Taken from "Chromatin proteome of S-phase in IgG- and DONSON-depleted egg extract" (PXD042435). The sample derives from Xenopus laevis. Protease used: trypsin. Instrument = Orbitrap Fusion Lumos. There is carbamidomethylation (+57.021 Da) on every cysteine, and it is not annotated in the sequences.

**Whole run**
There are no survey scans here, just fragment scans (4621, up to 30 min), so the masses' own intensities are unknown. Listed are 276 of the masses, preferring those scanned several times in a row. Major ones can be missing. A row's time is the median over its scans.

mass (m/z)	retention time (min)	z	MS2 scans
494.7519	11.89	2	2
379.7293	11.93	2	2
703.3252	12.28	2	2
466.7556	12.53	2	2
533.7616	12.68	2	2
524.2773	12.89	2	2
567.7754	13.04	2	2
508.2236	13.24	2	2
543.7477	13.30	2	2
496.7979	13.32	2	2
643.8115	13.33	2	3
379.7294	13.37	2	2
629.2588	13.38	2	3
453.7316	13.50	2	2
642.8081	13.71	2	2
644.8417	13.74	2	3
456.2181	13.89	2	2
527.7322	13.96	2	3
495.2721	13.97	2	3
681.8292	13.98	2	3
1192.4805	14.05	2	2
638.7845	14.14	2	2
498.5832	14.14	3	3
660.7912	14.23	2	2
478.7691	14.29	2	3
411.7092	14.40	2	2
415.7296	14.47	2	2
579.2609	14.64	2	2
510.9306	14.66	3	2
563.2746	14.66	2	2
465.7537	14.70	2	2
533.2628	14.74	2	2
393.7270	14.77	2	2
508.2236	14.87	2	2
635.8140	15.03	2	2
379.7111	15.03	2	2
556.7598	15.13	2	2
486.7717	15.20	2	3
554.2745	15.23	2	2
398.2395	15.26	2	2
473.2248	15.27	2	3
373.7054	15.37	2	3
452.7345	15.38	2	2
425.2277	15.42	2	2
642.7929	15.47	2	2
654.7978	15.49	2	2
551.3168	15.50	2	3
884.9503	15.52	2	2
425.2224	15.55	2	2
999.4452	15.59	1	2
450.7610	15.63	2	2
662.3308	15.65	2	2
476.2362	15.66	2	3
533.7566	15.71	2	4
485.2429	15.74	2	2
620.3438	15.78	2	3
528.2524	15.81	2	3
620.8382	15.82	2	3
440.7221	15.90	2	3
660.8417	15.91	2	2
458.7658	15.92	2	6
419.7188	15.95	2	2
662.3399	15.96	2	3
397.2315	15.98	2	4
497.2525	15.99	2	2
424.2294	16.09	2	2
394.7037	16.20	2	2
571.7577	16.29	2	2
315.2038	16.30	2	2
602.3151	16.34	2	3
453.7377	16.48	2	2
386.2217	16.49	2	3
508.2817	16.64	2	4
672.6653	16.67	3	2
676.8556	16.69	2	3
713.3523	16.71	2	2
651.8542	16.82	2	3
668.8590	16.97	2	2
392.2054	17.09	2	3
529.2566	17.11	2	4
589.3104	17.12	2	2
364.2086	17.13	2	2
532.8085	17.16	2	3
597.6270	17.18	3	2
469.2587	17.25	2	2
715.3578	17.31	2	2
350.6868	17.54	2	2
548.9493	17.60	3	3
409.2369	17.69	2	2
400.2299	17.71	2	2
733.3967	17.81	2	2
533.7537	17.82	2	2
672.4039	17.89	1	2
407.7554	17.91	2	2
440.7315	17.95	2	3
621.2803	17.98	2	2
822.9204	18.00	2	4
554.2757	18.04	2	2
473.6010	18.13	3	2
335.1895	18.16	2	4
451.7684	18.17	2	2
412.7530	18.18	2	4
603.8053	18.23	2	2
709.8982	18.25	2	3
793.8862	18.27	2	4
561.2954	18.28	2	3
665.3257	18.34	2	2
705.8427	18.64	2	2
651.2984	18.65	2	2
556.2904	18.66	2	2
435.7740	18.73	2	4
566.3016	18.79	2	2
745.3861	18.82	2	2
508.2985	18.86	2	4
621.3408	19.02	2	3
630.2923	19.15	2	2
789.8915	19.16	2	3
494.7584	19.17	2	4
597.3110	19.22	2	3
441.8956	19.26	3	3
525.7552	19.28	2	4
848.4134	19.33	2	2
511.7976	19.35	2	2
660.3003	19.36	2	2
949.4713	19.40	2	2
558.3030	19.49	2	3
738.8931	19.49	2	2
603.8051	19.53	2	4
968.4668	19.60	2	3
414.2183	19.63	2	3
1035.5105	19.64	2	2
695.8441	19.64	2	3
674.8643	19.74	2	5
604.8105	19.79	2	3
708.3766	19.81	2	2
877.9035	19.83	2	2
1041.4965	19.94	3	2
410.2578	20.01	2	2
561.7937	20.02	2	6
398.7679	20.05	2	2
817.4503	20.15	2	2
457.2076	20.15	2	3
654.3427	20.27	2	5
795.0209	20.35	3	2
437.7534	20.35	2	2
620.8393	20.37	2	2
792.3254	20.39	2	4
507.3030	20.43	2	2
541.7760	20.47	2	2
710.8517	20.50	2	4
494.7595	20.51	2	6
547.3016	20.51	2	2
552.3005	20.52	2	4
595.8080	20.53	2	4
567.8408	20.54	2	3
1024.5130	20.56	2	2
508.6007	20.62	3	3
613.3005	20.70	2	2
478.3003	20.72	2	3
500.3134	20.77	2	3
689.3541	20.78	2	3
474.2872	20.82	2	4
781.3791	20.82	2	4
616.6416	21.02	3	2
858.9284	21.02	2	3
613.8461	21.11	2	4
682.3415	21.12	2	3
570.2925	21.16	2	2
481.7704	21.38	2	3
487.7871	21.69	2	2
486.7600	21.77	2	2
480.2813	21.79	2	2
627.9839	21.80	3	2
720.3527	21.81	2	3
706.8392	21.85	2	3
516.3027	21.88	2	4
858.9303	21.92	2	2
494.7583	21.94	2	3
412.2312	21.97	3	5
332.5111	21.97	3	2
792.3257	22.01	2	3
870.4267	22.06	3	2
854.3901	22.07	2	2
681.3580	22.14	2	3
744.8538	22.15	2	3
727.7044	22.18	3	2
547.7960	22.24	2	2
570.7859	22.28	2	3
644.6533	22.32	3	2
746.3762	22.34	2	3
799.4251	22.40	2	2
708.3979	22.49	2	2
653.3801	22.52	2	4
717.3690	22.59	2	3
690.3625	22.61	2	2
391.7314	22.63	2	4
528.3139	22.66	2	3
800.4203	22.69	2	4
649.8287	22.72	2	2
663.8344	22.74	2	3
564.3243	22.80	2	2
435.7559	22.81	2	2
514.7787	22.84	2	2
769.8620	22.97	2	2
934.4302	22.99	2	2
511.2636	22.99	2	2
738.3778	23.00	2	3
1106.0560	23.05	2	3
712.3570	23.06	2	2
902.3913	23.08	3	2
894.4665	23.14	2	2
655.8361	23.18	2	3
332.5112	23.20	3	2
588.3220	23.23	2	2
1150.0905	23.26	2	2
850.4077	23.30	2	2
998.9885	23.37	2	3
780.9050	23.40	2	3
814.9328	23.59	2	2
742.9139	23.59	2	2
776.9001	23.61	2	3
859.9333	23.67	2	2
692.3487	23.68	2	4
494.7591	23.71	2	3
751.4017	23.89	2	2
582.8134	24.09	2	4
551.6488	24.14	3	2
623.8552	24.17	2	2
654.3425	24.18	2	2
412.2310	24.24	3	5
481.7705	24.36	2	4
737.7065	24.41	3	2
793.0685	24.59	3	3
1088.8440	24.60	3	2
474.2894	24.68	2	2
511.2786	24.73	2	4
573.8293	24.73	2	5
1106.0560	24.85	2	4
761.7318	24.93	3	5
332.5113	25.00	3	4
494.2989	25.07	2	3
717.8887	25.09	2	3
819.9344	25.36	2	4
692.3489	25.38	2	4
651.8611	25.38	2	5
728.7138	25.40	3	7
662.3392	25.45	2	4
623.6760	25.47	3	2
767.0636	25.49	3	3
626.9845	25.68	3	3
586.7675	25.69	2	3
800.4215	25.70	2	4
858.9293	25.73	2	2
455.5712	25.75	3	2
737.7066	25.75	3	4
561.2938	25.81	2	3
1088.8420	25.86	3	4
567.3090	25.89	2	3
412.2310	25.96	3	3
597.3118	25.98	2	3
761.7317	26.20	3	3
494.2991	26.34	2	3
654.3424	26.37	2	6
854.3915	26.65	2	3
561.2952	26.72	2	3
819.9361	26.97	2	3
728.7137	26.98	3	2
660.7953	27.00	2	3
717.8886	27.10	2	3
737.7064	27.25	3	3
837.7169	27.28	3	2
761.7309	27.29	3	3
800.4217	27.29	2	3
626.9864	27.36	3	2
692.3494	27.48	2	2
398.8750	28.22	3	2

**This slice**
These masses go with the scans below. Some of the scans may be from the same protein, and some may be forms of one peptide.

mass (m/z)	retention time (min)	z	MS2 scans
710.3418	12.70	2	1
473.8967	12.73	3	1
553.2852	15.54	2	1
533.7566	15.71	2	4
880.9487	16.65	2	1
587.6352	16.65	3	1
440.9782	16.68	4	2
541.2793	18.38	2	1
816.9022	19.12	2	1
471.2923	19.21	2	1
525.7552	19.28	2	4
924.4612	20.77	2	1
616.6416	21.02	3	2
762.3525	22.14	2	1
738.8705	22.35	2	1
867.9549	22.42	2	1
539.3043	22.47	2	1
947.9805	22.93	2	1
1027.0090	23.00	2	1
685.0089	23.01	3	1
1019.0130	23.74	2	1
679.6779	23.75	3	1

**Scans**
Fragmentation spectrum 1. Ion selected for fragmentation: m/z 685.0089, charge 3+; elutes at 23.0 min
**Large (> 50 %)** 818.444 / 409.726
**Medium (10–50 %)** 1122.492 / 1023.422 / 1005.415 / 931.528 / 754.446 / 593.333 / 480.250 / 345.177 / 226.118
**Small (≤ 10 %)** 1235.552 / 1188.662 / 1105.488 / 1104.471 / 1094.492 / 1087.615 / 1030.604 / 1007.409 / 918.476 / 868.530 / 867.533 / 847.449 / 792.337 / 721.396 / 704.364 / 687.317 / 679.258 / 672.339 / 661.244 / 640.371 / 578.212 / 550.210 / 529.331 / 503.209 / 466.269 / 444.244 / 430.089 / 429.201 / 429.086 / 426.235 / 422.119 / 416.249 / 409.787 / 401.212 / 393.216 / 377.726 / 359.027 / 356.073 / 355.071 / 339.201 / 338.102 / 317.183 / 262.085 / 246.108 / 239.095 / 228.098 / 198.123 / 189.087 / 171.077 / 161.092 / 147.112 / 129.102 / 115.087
Possible peptides:
- TSGVVTCCTGVLPQLSM(+15.99)VK (prob. 0.99)
Peak annotations: 129.102 = y1-H2O | 147.112 = y1 | 161.092 = a2 | 171.077 = b2-H2O | 189.087 = b2 | 198.123 = int. PQ-CO | 226.118 = int. PQ | 228.098 = b3-H2O | 246.108 = b3 | 262.085 = int. TC | 317.183 = a4 | 339.201 = int. LPQ | 345.177 = b4 | 377.726 = y7-CH4SO^2 | 393.216 = y3 | 401.212 = y7-NH3^2 | 409.726 = y7^2 | 416.249 = a5 | 422.119 = int. TCC | 426.235 = b5-H2O | 444.244 = b5 | 466.269 = y8^2 | 480.250 = y4 | 529.331 = y5-CH4SO | 593.333 = y5 | 672.339 = int. PQLSM(+15.99)V | 687.317 = b7-H2O | 704.364 = y6-NH3 | 721.396 = y6 | 754.446 = y7-CH4SO | 818.444 = y7 | 867.533 = y8-CH4SO | 868.530 = y8-CH4SO 13C | 931.528 = y8 | 1005.415 = b10-H2O | 1023.422 = b10 | 1030.604 = y9 | 1087.615 = y10 | 1094.492 = a11 | 1104.471 = b11-H2O | 1122.492 = b11 | 1188.662 = y11

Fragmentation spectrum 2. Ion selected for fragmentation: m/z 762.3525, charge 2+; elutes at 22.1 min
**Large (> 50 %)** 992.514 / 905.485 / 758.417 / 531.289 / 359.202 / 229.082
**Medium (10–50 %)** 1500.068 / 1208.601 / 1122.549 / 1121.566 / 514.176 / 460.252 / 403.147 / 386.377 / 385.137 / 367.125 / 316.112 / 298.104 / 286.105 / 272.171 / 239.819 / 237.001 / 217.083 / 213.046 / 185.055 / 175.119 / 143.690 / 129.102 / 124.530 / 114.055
Possible peptides:
- (+42.01)-ADSSESFNIATSPR (prob. 0.99)
Peak annotations: 114.055 = b1 | 175.119 = y1 | 217.083 = int. SE | 229.082 = b2 | 272.171 = y2 | 298.104 = b3-H2O | 316.112 = b3 | 359.202 = y3 | 385.137 = b4-H2O | 403.147 = b4 | 460.252 = y4 | 514.176 = b5-H2O | 531.289 = y5 | 758.417 = y7 | 905.485 = y8 | 992.514 = y9 | 1121.566 = y10 | 1208.601 = y11

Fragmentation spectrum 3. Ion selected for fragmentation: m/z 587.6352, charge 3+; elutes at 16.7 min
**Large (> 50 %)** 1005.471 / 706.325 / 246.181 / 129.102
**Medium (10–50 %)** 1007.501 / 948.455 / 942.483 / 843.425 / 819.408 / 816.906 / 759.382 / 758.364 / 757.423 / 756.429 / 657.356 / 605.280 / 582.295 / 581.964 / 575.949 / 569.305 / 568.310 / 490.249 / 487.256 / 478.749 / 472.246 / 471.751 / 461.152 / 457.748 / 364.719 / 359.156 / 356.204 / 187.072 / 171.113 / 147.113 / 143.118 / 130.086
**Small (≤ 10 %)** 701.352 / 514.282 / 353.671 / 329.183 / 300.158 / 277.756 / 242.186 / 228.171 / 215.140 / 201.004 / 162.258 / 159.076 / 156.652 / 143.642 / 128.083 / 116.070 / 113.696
Possible peptides:
- KDDKVAVGELTDEDVK (prob. 0.99)
Peak annotations: 129.102 = y1-H2O | 130.086 = y1-NH3 | 143.118 = int. VA-CO | 147.113 = y1 | 159.076 = int. GE-CO | 171.113 = int. VA | 187.072 = int. GE | 215.140 = int. LT | 228.171 = y2-H2O | 246.181 = y2 | 300.158 = int. GEL | 329.183 = b6^2 | 353.671 = y6^2 | 359.156 = b3 | 461.152 = int. TDED | 471.751 = b9^2 | 472.246 = y4-H2O | 487.256 = b4 | 490.249 = y4 | 568.310 = b5-H2O | 581.964 = prec-NH3^3 | 582.295 = prec-NH3^3 13C | 605.280 = y5 | 657.356 = b6 | 706.325 = y6 | 756.429 = b7 | 758.364 = b14^2 | 759.382 = y14^2 | 816.906 = y15^2 | 819.408 = y7 | 942.483 = b9 | 948.455 = y8 | 1005.471 = y9

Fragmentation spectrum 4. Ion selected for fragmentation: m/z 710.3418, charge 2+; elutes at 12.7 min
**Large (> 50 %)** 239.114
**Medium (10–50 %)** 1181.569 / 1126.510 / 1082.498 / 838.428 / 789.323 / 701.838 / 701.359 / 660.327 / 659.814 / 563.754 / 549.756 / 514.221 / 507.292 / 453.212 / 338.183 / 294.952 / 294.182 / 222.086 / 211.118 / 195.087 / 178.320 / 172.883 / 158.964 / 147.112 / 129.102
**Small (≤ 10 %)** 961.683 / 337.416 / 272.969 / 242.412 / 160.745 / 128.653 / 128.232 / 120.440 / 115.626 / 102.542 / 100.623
Possible peptides:
- THVDEHGHNVFK (prob. 0.99)
Peak annotations: 129.102 = y1-H2O | 147.112 = y1 | 195.087 = int. HG | 211.118 = a2 | 239.114 = b2 | 294.182 = y2 | 338.183 = b3 | 453.212 = b4 | 507.292 = y4 | 514.221 = b9^2 | 563.754 = b10^2 | 659.814 = y11^2 | 701.838 = prec-NH3^2 | 838.428 = y7 | 1082.498 = y9 | 1126.510 = b10 | 1181.569 = y10

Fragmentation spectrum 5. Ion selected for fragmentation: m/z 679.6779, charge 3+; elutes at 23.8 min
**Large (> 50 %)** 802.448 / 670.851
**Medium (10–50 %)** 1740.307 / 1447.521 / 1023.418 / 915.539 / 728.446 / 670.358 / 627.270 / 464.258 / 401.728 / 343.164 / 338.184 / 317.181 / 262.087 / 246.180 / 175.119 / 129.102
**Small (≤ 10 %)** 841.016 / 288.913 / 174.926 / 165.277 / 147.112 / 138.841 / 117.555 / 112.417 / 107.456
Against scan 1, this peptide measures about 15.99 Da lighter. The peaks in common include that scan's b10 and y1. Moved by the same mass, divided by the ion's charge: scan 1's y4 to 464.258, y7 to 802.448, y7^2 to 401.728, y8 to 915.539.
Possible peptides:
- TSGVVTCCTGVLPQLSMVK (prob. 0.90)
Peak annotations: 129.102 = y1-H2O | 147.112 = y1 | 246.180 = y2 | 262.087 = int. TC | 401.728 = y7^2 | 464.258 = y4 | 802.448 = y7 | 915.539 = y8 | 1023.418 = b10

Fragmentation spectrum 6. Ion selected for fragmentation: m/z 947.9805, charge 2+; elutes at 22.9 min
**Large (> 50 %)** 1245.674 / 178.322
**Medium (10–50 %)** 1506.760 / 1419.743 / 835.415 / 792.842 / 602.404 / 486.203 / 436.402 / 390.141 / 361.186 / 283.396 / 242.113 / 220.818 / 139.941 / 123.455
Possible peptides:
- SPGFSSSPSLLTSASSLNR (prob. 0.90)
Peak annotations: 242.113 = b3 | 835.415 = y8 | 1245.674 = y12 | 1419.743 = y14 | 1506.760 = y15

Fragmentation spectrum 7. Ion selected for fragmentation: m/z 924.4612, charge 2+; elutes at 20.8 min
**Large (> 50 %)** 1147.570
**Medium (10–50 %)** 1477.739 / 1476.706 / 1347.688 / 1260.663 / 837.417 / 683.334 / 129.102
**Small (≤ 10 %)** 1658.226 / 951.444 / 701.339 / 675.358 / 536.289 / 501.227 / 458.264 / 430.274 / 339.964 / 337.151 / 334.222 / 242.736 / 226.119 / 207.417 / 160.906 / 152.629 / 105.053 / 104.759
Possible peptides:
- ENKESLPVNYEDLAAR (prob. 0.90)
Peak annotations: 430.274 = y4 | 501.227 = b4 | 683.334 = b6-H2O | 701.339 = b6 | 837.417 = y7 | 951.444 = y8 | 1147.570 = y10 | 1260.663 = y11 | 1347.688 = y12 | 1476.706 = y13

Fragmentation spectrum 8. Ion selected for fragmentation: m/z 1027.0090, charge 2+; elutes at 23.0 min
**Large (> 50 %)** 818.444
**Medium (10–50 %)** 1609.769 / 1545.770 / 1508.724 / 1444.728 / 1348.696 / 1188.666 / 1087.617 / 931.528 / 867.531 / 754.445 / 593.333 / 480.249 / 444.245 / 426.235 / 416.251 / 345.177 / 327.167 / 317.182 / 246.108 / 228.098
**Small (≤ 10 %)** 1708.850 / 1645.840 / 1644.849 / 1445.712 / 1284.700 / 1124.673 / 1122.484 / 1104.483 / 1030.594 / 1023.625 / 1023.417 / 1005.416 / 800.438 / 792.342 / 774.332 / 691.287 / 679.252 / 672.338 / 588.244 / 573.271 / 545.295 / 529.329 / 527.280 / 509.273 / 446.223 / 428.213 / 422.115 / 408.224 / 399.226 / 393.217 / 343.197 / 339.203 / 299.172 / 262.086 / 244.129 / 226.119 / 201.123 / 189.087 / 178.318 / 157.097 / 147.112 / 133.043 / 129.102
The same neutral mass as scan 1, at another charge and at about the same time. Recurring here: that scan's y3, y4, y5, y7, y8, y9, y10 and y11.
Possible peptides:
- TSGVVTCCTGVLPQLSM(+15.99)VK (prob. 0.99)
Peak annotations: 129.102 = y1-H2O | 133.043 = Imm-C(cam) | 147.112 = y1 | 157.097 = int. GV | 189.087 = b2 | 201.123 = int. VT | 226.119 = int. PQ | 228.098 = b3-H2O | 244.129 = int. SGV | 246.108 = b3 | 262.086 = int. TC | 317.182 = a4 | 327.167 = b4-H2O | 339.203 = int. LPQ | 343.197 = int. SGVV | 345.177 = b4 | 393.217 = y3 | 416.251 = a5 | 422.115 = int. TCC | 426.235 = b5-H2O | 444.245 = b5 | 480.249 = y4 | 527.280 = b6-H2O | 545.295 = b6 | 573.271 = int. PQLSM(+15.99) | 593.333 = y5 | 672.338 = int. PQLSM(+15.99)V | 754.445 = y7-CH4SO | 800.438 = y7-H2O | 818.444 = y7 | 867.531 = y8-CH4SO | 931.528 = y8 | 1005.416 = b10-H2O | 1023.417 = b10 | 1023.625 = y10-CH4SO | 1030.594 = y9 | 1087.617 = y10 | 1104.483 = b11-H2O | 1122.484 = b11 | 1124.673 = y11-CH4SO | 1188.666 = y11 | 1284.700 = y12-CH4SO | 1348.696 = y12 | 1444.728 = y13-CH4SO | 1508.724 = y13 | 1545.770 = y14-CH4SO | 1609.769 = y14 | 1644.849 = y15-CH4SO | 1645.840 = y15-CH4SO 13C | 1708.850 = y15

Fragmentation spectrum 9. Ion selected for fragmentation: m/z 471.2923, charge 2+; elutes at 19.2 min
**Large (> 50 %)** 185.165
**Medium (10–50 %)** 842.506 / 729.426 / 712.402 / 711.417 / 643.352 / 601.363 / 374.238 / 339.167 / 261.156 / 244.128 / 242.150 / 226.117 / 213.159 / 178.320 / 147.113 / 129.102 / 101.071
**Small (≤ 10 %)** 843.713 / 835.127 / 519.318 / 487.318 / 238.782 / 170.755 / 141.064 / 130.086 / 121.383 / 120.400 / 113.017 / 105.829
Possible peptides:
- VLQNLLNK (prob. 0.99)
Peak annotations: 101.071 = Imm-Q | 129.102 = y1-H2O | 130.086 = y1-NH3 | 147.113 = y1 | 185.165 = a2 | 213.159 = b2 | 242.150 = int. LQ | 244.128 = y2-NH3 | 261.156 = y2 | 374.238 = y3 | 487.318 = y4 | 601.363 = y5 | 712.402 = y6-NH3 | 729.426 = y6 | 842.506 = y7

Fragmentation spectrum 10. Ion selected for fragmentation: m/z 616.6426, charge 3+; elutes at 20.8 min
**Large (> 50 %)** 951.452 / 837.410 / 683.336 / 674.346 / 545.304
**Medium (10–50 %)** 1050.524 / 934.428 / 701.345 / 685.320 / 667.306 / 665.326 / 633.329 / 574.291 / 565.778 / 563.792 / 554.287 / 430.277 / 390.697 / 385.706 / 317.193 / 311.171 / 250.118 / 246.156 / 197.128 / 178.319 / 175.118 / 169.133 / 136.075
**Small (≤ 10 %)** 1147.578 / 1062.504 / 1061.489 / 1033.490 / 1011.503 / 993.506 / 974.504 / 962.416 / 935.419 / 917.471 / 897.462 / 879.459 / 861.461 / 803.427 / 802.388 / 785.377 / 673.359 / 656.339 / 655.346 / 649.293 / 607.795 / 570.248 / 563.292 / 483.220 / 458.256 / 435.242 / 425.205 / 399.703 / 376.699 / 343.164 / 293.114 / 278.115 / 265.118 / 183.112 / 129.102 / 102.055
The same neutral mass as scan 7, at another charge and at about the same time. Shared peaks include scan 7's b6, y4, y7, y8 and y10.
Possible peptides:
- ENKESLPVNYEDLAAR (prob. 0.99)
Peak annotations: 102.055 = a1 | 136.075 = Imm-Y | 169.133 = int. PV-CO | 175.118 = y1 | 197.128 = int. PV | 246.156 = y2 | 250.118 = int. NY-CO | 265.118 = int. YE-CO | 278.115 = int. NY | 293.114 = int. YE | 311.171 = int. PVN | 317.193 = y3 | 390.697 = b7-H2O^2 | 399.703 = b7^2 | 430.277 = y4 | 483.220 = b4-H2O | 545.304 = y5 | 565.778 = y10-NH3^2 | 570.248 = b5-H2O | 574.291 = y10^2 | 656.339 = y6-H2O | 674.346 = y6 | 683.336 = b6-H2O | 701.345 = b6 | 837.410 = y7 | 879.459 = b8-H2O | 897.462 = b8 | 934.428 = y8-NH3 | 951.452 = y8 | 993.506 = b9-H2O | 1011.503 = b9 | 1033.490 = y9-NH3 | 1050.524 = y9 | 1147.578 = y10

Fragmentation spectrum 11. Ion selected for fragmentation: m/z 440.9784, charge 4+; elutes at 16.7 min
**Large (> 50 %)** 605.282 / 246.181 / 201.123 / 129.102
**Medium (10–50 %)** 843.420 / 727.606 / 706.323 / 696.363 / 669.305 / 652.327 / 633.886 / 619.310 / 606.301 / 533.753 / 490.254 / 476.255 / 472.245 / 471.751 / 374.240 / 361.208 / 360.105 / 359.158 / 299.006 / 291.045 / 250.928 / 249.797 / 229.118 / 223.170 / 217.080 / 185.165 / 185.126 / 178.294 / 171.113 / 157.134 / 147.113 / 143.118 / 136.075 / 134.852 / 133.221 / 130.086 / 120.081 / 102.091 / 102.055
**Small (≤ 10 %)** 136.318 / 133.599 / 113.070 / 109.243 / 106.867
Same neutral mass as scan 3, in a different charge state and at about the same time. Shared peaks include scan 3's b3, b9^2, y1, y2, y4, y5 and y6.
Possible peptides:
- KDDKVAVGELTDEDVK (prob. 0.99)
Peak annotations: 102.055 = Imm-E | 129.102 = y1-H2O | 130.086 = y1-NH3 | 147.113 = y1 | 246.181 = y2 | 359.158 = b3 | 360.105 = int. DED | 361.208 = y3 | 471.751 = b9^2 | 472.245 = y4-H2O | 490.254 = y4 | 605.282 = y5 | 706.323 = y6

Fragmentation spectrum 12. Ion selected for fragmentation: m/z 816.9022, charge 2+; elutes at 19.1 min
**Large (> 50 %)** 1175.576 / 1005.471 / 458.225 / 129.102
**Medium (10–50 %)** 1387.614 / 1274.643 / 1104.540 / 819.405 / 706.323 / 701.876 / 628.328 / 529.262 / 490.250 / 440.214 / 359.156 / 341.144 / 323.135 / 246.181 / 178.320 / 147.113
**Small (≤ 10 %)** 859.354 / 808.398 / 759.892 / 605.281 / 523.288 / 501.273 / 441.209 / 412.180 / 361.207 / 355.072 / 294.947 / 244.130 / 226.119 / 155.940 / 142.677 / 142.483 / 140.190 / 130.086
Relative to scan 3, this peptide measures about 128.09 Da lighter. Recurring here: scan 3's y1, y2, y4, y5, y6, y7 and y9. Shifted by that mass: that scan's b4 to 359.156 (b3 here), b6 to 529.262 (b5 here), b7 to 628.328 (b6 here).
Possible peptides:
- DDKVAVGELTDEDVK (prob. 0.99)
Peak annotations: 129.102 = y1-H2O | 130.086 = y1-NH3 | 147.113 = y1 | 244.130 = int. DK | 246.181 = y2 | 341.144 = b3-H2O | 359.156 = b3 | 361.207 = y3 | 440.214 = b4-H2O | 458.225 = b4 | 490.250 = y4 | 529.262 = b5 | 605.281 = y5 | 628.328 = b6 | 701.876 = y13^2 | 706.323 = y6 | 819.405 = y7 | 1005.471 = y9 | 1104.540 = y10 | 1175.576 = y11 | 1274.643 = y12 | 1387.614 = b13

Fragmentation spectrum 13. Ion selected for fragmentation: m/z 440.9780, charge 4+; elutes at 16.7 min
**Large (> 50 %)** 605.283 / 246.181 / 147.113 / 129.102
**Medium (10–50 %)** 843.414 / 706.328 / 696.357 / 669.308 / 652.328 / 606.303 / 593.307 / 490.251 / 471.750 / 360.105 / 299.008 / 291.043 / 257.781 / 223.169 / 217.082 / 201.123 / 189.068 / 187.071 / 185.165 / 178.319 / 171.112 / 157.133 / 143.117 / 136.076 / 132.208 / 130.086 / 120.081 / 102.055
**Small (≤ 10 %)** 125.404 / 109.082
The same neutral mass as scan 3, in a different charge state and at about the same time. The peaks in common include that scan's b9^2, y1, y2, y4, y5 and y6.
Possible peptides:
- KDDKVAVGELTDEDVK (prob. 0.90)
Peak annotations: 102.055 = Imm-E | 129.102 = y1-H2O | 130.086 = y1-NH3 | 147.113 = y1 | 246.181 = y2 | 360.105 = int. DED | 471.750 = b9^2 | 490.251 = y4 | 605.283 = y5 | 706.328 = y6

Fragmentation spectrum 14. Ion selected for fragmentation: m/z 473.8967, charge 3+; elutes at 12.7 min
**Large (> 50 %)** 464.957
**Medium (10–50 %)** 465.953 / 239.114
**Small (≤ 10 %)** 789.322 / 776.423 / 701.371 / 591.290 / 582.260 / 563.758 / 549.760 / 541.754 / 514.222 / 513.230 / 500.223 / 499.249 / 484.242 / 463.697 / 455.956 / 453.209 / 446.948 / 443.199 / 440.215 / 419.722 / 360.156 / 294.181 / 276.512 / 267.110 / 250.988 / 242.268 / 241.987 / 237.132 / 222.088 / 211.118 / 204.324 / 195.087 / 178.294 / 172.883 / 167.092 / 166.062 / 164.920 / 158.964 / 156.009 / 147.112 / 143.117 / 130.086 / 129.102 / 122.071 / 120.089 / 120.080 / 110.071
Same neutral mass as scan 4, at another charge and at about the same time. The peaks in common include that scan's b2, b4, b9^2, b10^2, y1 and y2.
Possible peptides:
- THVDEHGHNVFK (prob. 0.99)
Peak annotations: 110.071 = Imm-H | 120.080 = Imm-F | 129.102 = y1-H2O | 130.086 = y1-NH3 | 147.112 = y1 | 211.118 = a2 | 239.114 = b2 | 294.181 = y2 | 360.156 = b6^2 | 419.722 = y7^2 | 440.215 = y11^3 | 453.209 = b4 | 484.242 = y8^2 | 514.222 = b9^2 | 541.754 = y9^2 | 563.758 = b10^2 | 582.260 = b5 | 591.290 = y10^2 | 701.371 = y6

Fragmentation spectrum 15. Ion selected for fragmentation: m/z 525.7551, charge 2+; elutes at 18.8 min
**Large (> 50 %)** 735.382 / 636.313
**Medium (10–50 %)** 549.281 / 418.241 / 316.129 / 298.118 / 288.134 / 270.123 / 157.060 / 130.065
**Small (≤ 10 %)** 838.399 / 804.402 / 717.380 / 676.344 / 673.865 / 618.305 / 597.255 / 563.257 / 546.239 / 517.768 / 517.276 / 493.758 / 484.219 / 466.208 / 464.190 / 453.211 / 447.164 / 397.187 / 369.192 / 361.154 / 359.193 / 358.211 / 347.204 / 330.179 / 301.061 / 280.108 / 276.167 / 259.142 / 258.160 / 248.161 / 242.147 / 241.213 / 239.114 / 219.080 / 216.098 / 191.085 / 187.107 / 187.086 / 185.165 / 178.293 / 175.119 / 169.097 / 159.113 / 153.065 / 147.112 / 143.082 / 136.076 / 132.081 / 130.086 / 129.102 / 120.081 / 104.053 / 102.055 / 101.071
Possible peptides:
- EWVSMAATR (prob. 0.99)
Peak annotations: 102.055 = a1 | 104.053 = Imm-M | 143.082 = int. AA | 159.113 = int. VS-CO | 169.097 = int. VS-H2O | 175.119 = y1 | 187.107 = int. VS | 191.085 = int. SM-CO | 219.080 = int. SM | 259.142 = y2-NH3 | 276.167 = y2 | 288.134 = a2 | 298.118 = b2-H2O | 316.129 = b2 | 330.179 = y3-NH3 | 347.204 = y3 | 359.193 = y7-H2O^2 | 361.154 = int. SMAA | 397.187 = b3-H2O | 418.241 = y4 | 484.219 = b4-H2O | 549.281 = y5 | 618.305 = y6-H2O | 636.313 = y6 | 735.382 = y7

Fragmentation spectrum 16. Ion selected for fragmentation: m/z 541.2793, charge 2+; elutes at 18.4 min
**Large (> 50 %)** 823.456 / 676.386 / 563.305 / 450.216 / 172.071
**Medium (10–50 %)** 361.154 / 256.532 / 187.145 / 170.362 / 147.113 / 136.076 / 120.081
Possible peptides:
- GNSFILSSEK (prob. 0.99)
Peak annotations: 120.081 = Imm-F | 147.113 = y1 | 172.071 = b2 | 450.216 = y4 | 563.305 = y5 | 676.386 = y6 | 823.456 = y7

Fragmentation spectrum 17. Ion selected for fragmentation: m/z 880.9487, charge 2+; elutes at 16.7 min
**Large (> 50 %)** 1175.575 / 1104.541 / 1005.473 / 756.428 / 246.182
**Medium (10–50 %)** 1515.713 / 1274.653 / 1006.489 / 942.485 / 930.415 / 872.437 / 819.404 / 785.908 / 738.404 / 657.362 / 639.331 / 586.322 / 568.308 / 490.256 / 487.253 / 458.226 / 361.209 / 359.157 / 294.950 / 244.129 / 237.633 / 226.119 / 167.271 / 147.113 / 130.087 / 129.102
The same neutral mass as scan 13, at another charge and at about the same time. Shared peaks include scan 13's y1, y2 and y4.
Possible peptides:
- KDDKVAVGELTDEDVK (prob. 0.99)
Peak annotations: 129.102 = y1-H2O | 130.087 = y1-NH3 | 147.113 = y1 | 226.119 = b2-H2O | 244.129 = b2 | 246.182 = y2 | 359.157 = b3 | 361.209 = y3 | 458.226 = int. DDKV | 487.253 = b4 | 490.256 = y4 | 568.308 = b5-H2O | 586.322 = b5 | 657.362 = b6 | 738.404 = b7-H2O | 756.428 = b7 | 819.404 = y7 | 872.437 = prec-NH3^2 | 942.485 = b9 | 1005.473 = y9 | 1104.541 = y10 | 1175.575 = y11 | 1274.653 = y12 | 1515.713 = b14

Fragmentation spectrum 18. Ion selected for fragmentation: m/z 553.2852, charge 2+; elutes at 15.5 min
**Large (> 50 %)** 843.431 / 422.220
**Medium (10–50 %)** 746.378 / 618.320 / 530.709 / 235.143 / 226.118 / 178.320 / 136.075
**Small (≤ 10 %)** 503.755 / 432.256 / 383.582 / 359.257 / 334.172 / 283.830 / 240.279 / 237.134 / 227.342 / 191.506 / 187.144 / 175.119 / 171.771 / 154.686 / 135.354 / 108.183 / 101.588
Possible peptides:
- VYPQADSGLR (prob. 0.99)
Peak annotations: 136.075 = Imm-Y | 175.119 = y1 | 226.118 = int. PQ | 235.143 = a2 | 422.220 = y8^2 | 432.256 = y4 | 503.755 = y9^2 | 618.320 = y6 | 746.378 = y7 | 843.431 = y8

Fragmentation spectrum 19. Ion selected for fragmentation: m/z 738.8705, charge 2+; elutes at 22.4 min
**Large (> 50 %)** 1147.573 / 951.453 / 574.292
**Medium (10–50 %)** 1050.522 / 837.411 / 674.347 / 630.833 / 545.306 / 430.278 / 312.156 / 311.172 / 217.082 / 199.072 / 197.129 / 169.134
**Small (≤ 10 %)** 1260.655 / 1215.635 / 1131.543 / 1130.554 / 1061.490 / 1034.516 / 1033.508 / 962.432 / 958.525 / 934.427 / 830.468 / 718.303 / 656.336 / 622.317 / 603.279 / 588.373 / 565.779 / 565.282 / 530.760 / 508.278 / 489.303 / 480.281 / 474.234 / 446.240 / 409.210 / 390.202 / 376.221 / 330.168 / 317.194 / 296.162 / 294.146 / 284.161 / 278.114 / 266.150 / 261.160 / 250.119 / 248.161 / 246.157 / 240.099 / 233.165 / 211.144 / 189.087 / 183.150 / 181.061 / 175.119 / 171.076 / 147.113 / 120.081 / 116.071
Relative to scan 10, this peptide measures about 371.18 Da lighter. Shared peaks include scan 10's y4, y5, y6, y7, y8, y9, y10 and y10^2. Shifted by that mass: scan 10's b6 to 330.168 (b3 here).
Possible peptides:
- ESLPVNYEDLAAR (prob. 0.99)
Peak annotations: 169.134 = int. PV-CO | 175.119 = y1 | 183.150 = int. LP-CO | 189.087 = a2 | 197.129 = int. PV | 199.072 = b2-H2O | 211.144 = int. LP | 217.082 = b2 | 246.157 = y2 | 250.119 = int. NY-CO | 278.114 = int. NY | 311.172 = int. PVN | 312.156 = b3-H2O | 317.194 = y3 | 330.168 = b3 | 409.210 = b4-H2O | 430.278 = y4 | 474.234 = int. PVNY | 508.278 = b5-H2O | 545.306 = y5 | 565.282 = y10-H2O^2 | 565.779 = y10-NH3^2 | 574.292 = y10^2 | 603.279 = int. PVNYE | 622.317 = b6-H2O | 630.833 = y11^2 | 656.336 = y6-H2O | 674.347 = y6 | 718.303 = int. PVNYED | 837.411 = y7 | 934.427 = y8-NH3 | 951.453 = y8 | 1050.522 = y9 | 1130.554 = y10-NH3 | 1147.573 = y10 | 1260.655 = y11
Probable second peptide in the scan: FLEQQNQVLQTK/2 at m/z 738.40, with 147.113 = y1 | 248.161 = y2 | 261.160 = b2 | 376.221 = y3 | 390.202 = b3 | 489.303 = y4 | 588.373 = y5 | 1215.635 = y10

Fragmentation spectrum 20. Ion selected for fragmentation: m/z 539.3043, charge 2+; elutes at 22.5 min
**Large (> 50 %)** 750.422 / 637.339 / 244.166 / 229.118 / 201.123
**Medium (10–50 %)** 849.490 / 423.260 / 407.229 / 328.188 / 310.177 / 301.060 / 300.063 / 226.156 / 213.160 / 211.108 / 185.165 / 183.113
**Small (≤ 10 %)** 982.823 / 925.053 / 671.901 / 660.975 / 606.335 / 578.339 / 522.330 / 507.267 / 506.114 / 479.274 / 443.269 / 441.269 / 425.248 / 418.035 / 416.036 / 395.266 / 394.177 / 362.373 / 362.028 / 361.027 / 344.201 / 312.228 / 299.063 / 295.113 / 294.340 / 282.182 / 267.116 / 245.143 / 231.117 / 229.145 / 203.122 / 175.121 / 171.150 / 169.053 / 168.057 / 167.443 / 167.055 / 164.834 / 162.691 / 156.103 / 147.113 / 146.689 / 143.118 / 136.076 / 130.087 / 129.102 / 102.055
Possible peptides:
- EVVLVMYPK (prob. 0.99)
Peak annotations: 102.055 = a1 | 129.102 = y1-H2O | 130.087 = y1-NH3 | 136.076 = Imm-Y | 147.113 = y1 | 185.165 = int. VL-CO | 201.123 = a2 | 203.122 = int. VM-CO | 211.108 = b2-H2O | 213.160 = int. VL | 226.156 = y2-H2O | 229.118 = b2 | 231.117 = int. VM | 244.166 = y2 | 267.116 = int. MY-CO | 295.113 = int. MY | 310.177 = b3-H2O | 312.228 = int. VVL | 328.188 = b3 | 344.201 = int. LVM | 394.177 = int. VMY | 407.229 = y3 | 423.260 = b4-H2O | 425.248 = y7^2 | 441.269 = b4 | 443.269 = int. VLVM | 507.267 = int. LVMY | 522.330 = b5-H2O | 637.339 = y5 | 750.422 = y6 | 849.490 = y7

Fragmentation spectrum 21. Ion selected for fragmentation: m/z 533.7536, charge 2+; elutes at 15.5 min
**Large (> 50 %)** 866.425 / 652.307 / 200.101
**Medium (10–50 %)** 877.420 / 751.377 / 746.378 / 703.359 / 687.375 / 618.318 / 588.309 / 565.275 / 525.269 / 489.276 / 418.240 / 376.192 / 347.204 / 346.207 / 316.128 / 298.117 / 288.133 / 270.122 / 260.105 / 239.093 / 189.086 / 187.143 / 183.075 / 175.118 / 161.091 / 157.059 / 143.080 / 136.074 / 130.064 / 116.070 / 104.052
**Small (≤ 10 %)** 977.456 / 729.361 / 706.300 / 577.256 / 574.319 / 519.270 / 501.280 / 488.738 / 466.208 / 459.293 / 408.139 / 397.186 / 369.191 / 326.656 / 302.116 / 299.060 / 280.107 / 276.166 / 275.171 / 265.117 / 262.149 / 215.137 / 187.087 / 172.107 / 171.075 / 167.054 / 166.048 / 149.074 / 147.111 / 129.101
Compared with scan 15, the neutral mass is about 16.00 Da heavier. Shared peaks include that scan's b2, y1, y2, y3 and y4. Shifted by that mass: scan 15's y5 to 565.275, y6 to 652.307, y7 to 751.377.
Possible peptides:
- EWVSM(+15.99)AATR (prob. 0.99)
Peak annotations: 104.052 = Imm-M | 175.118 = y1 | 276.166 = y2 | 288.133 = a2 | 298.117 = b2-H2O | 316.128 = b2 | 326.656 = y6^2 | 347.204 = y3 | 376.192 = y7^2 | 397.186 = b3-H2O | 418.240 = y4 | 501.280 = y5-CH4SO | 565.275 = y5 | 588.309 = y6-CH4SO | 652.307 = y6 | 687.375 = y7-CH4SO | 751.377 = y7

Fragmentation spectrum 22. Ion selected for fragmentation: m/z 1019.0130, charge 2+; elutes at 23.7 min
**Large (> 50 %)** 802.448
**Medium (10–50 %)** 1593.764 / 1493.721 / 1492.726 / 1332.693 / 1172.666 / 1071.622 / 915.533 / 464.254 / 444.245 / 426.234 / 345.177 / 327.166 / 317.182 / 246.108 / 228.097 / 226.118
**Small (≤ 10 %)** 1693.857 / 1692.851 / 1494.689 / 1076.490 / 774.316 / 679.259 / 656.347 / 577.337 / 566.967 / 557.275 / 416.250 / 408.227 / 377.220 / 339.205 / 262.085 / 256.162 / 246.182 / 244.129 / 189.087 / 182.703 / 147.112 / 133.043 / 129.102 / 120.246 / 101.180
Same neutral mass as scan 5, at another charge and at about the same time. Recurring here: that scan's y1, y2, y4, y7 and y8.
Possible peptides:
- TSGVVTCCTGVLPQLSMVK (prob. 0.99)
Peak annotations: 129.102 = y1-H2O | 133.043 = Imm-C(cam) | 147.112 = y1 | 189.087 = b2 | 226.118 = int. PQ | 228.097 = b3-H2O | 244.129 = int. SGV | 246.108 = b3 | 246.182 = y2 | 262.085 = int. TC | 317.182 = a4 | 327.166 = b4-H2O | 339.205 = int. LPQ | 345.177 = b4 | 377.220 = y3 | 416.250 = a5 | 426.234 = b5-H2O | 444.245 = b5 | 464.254 = y4 | 557.275 = int. PQLSM | 577.337 = y5 | 656.347 = int. PQLSMV | 802.448 = y7 | 915.533 = y8 | 1071.622 = y10 | 1172.666 = y11 | 1332.693 = y12 | 1492.726 = y13 | 1493.721 = y13 13C | 1593.764 = y14 | 1692.851 = y15 | 1693.857 = y15 13C

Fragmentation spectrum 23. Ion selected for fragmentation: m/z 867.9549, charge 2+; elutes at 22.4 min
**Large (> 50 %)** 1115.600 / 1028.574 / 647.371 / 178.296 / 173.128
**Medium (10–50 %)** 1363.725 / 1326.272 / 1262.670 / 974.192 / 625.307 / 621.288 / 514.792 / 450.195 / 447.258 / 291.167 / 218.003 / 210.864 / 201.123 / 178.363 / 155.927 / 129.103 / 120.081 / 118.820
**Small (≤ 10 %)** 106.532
Possible peptides:
- TVGNTFSPANVSLGVGSK (prob. 0.90)
Peak annotations: 120.081 = Imm-F | 129.103 = y1-H2O | 173.128 = a2 | 201.123 = b2 | 291.167 = y3 | 447.258 = y5 | 450.195 = int. NTFS | 514.792 = y11^2 | 647.371 = y7 | 1028.574 = y11 | 1115.600 = y12 | 1262.670 = y13 | 1363.725 = y14

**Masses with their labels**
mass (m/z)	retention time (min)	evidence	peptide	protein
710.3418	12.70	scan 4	THVDEHGHNVFK	mcm2
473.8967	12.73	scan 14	THVDEHGHNVFK	mcm2
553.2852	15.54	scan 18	VYPQADSGLR	Nuclear pore complex protein Nup133 (A0A974DD84)
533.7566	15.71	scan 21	EWVSM(+15.99)AATR	mcm2
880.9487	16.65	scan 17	KDDKVAVGELTDEDVK	mcm2
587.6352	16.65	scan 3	KDDKVAVGELTDEDVK	mcm2
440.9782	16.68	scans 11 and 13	KDDKVAVGELTDEDVK	mcm2
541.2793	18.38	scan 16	GNSFILSSEK	Nuclear pore complex protein Nup133 (A0A974DD84)
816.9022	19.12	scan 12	DDKVAVGELTDEDVK	mcm2
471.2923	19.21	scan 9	VLQNLLNK	Nuclear pore complex protein Nup133 (A0A974DD84)
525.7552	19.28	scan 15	EWVSMAATR	mcm2
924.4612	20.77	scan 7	ENKESLPVNYEDLAAR	mcm2
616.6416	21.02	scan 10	ENKESLPVNYEDLAAR	mcm2
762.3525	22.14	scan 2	(+42.01)-ADSSESFNIATSPR	mcm2
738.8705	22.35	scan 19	ESLPVNYEDLAAR	mcm2
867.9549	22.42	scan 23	TVGNTFSPANVSLGVGSK	nup153
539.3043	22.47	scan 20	EVVLVMYPK	mcm2
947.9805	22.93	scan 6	SPGFSSSPSLLTSASSLNR	nup153
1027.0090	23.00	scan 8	TSGVVTCCTGVLPQLSM(+15.99)VK	mcm2
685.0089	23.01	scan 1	TSGVVTCCTGVLPQLSM(+15.99)VK	mcm2
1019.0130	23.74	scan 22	TSGVVTCCTGVLPQLSMVK	mcm2
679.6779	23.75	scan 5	TSGVVTCCTGVLPQLSMVK	mcm2

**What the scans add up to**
- Scans 1, 2, 3, 4, 5, 7, 8, 10, 11, 12, 13, 14, 15, 17, 19, 20, 21 and 22: 9 peptides of DNA replication licensing factor mcm2 (mcm2, P55861). These scans cover residues 2-15, 169-177, 190-201, 210-225, 250-258, 293-311 and 432-447 of its 886 residues.
- Scans 6 and 23: 2 peptides of Nuclear pore complex protein Nup153 (nup153, Q640Z6). These scans cover residues 610-628 and 636-653 of its 1605 residues.
- Scans 9, 16 and 18: 3 peptides of Nuclear pore complex protein Nup133 (XELAEV_18018579mg, A0A974DD84). These scans cover residues 208-217, 773-782 and 1088-1095 of its 1140 residues.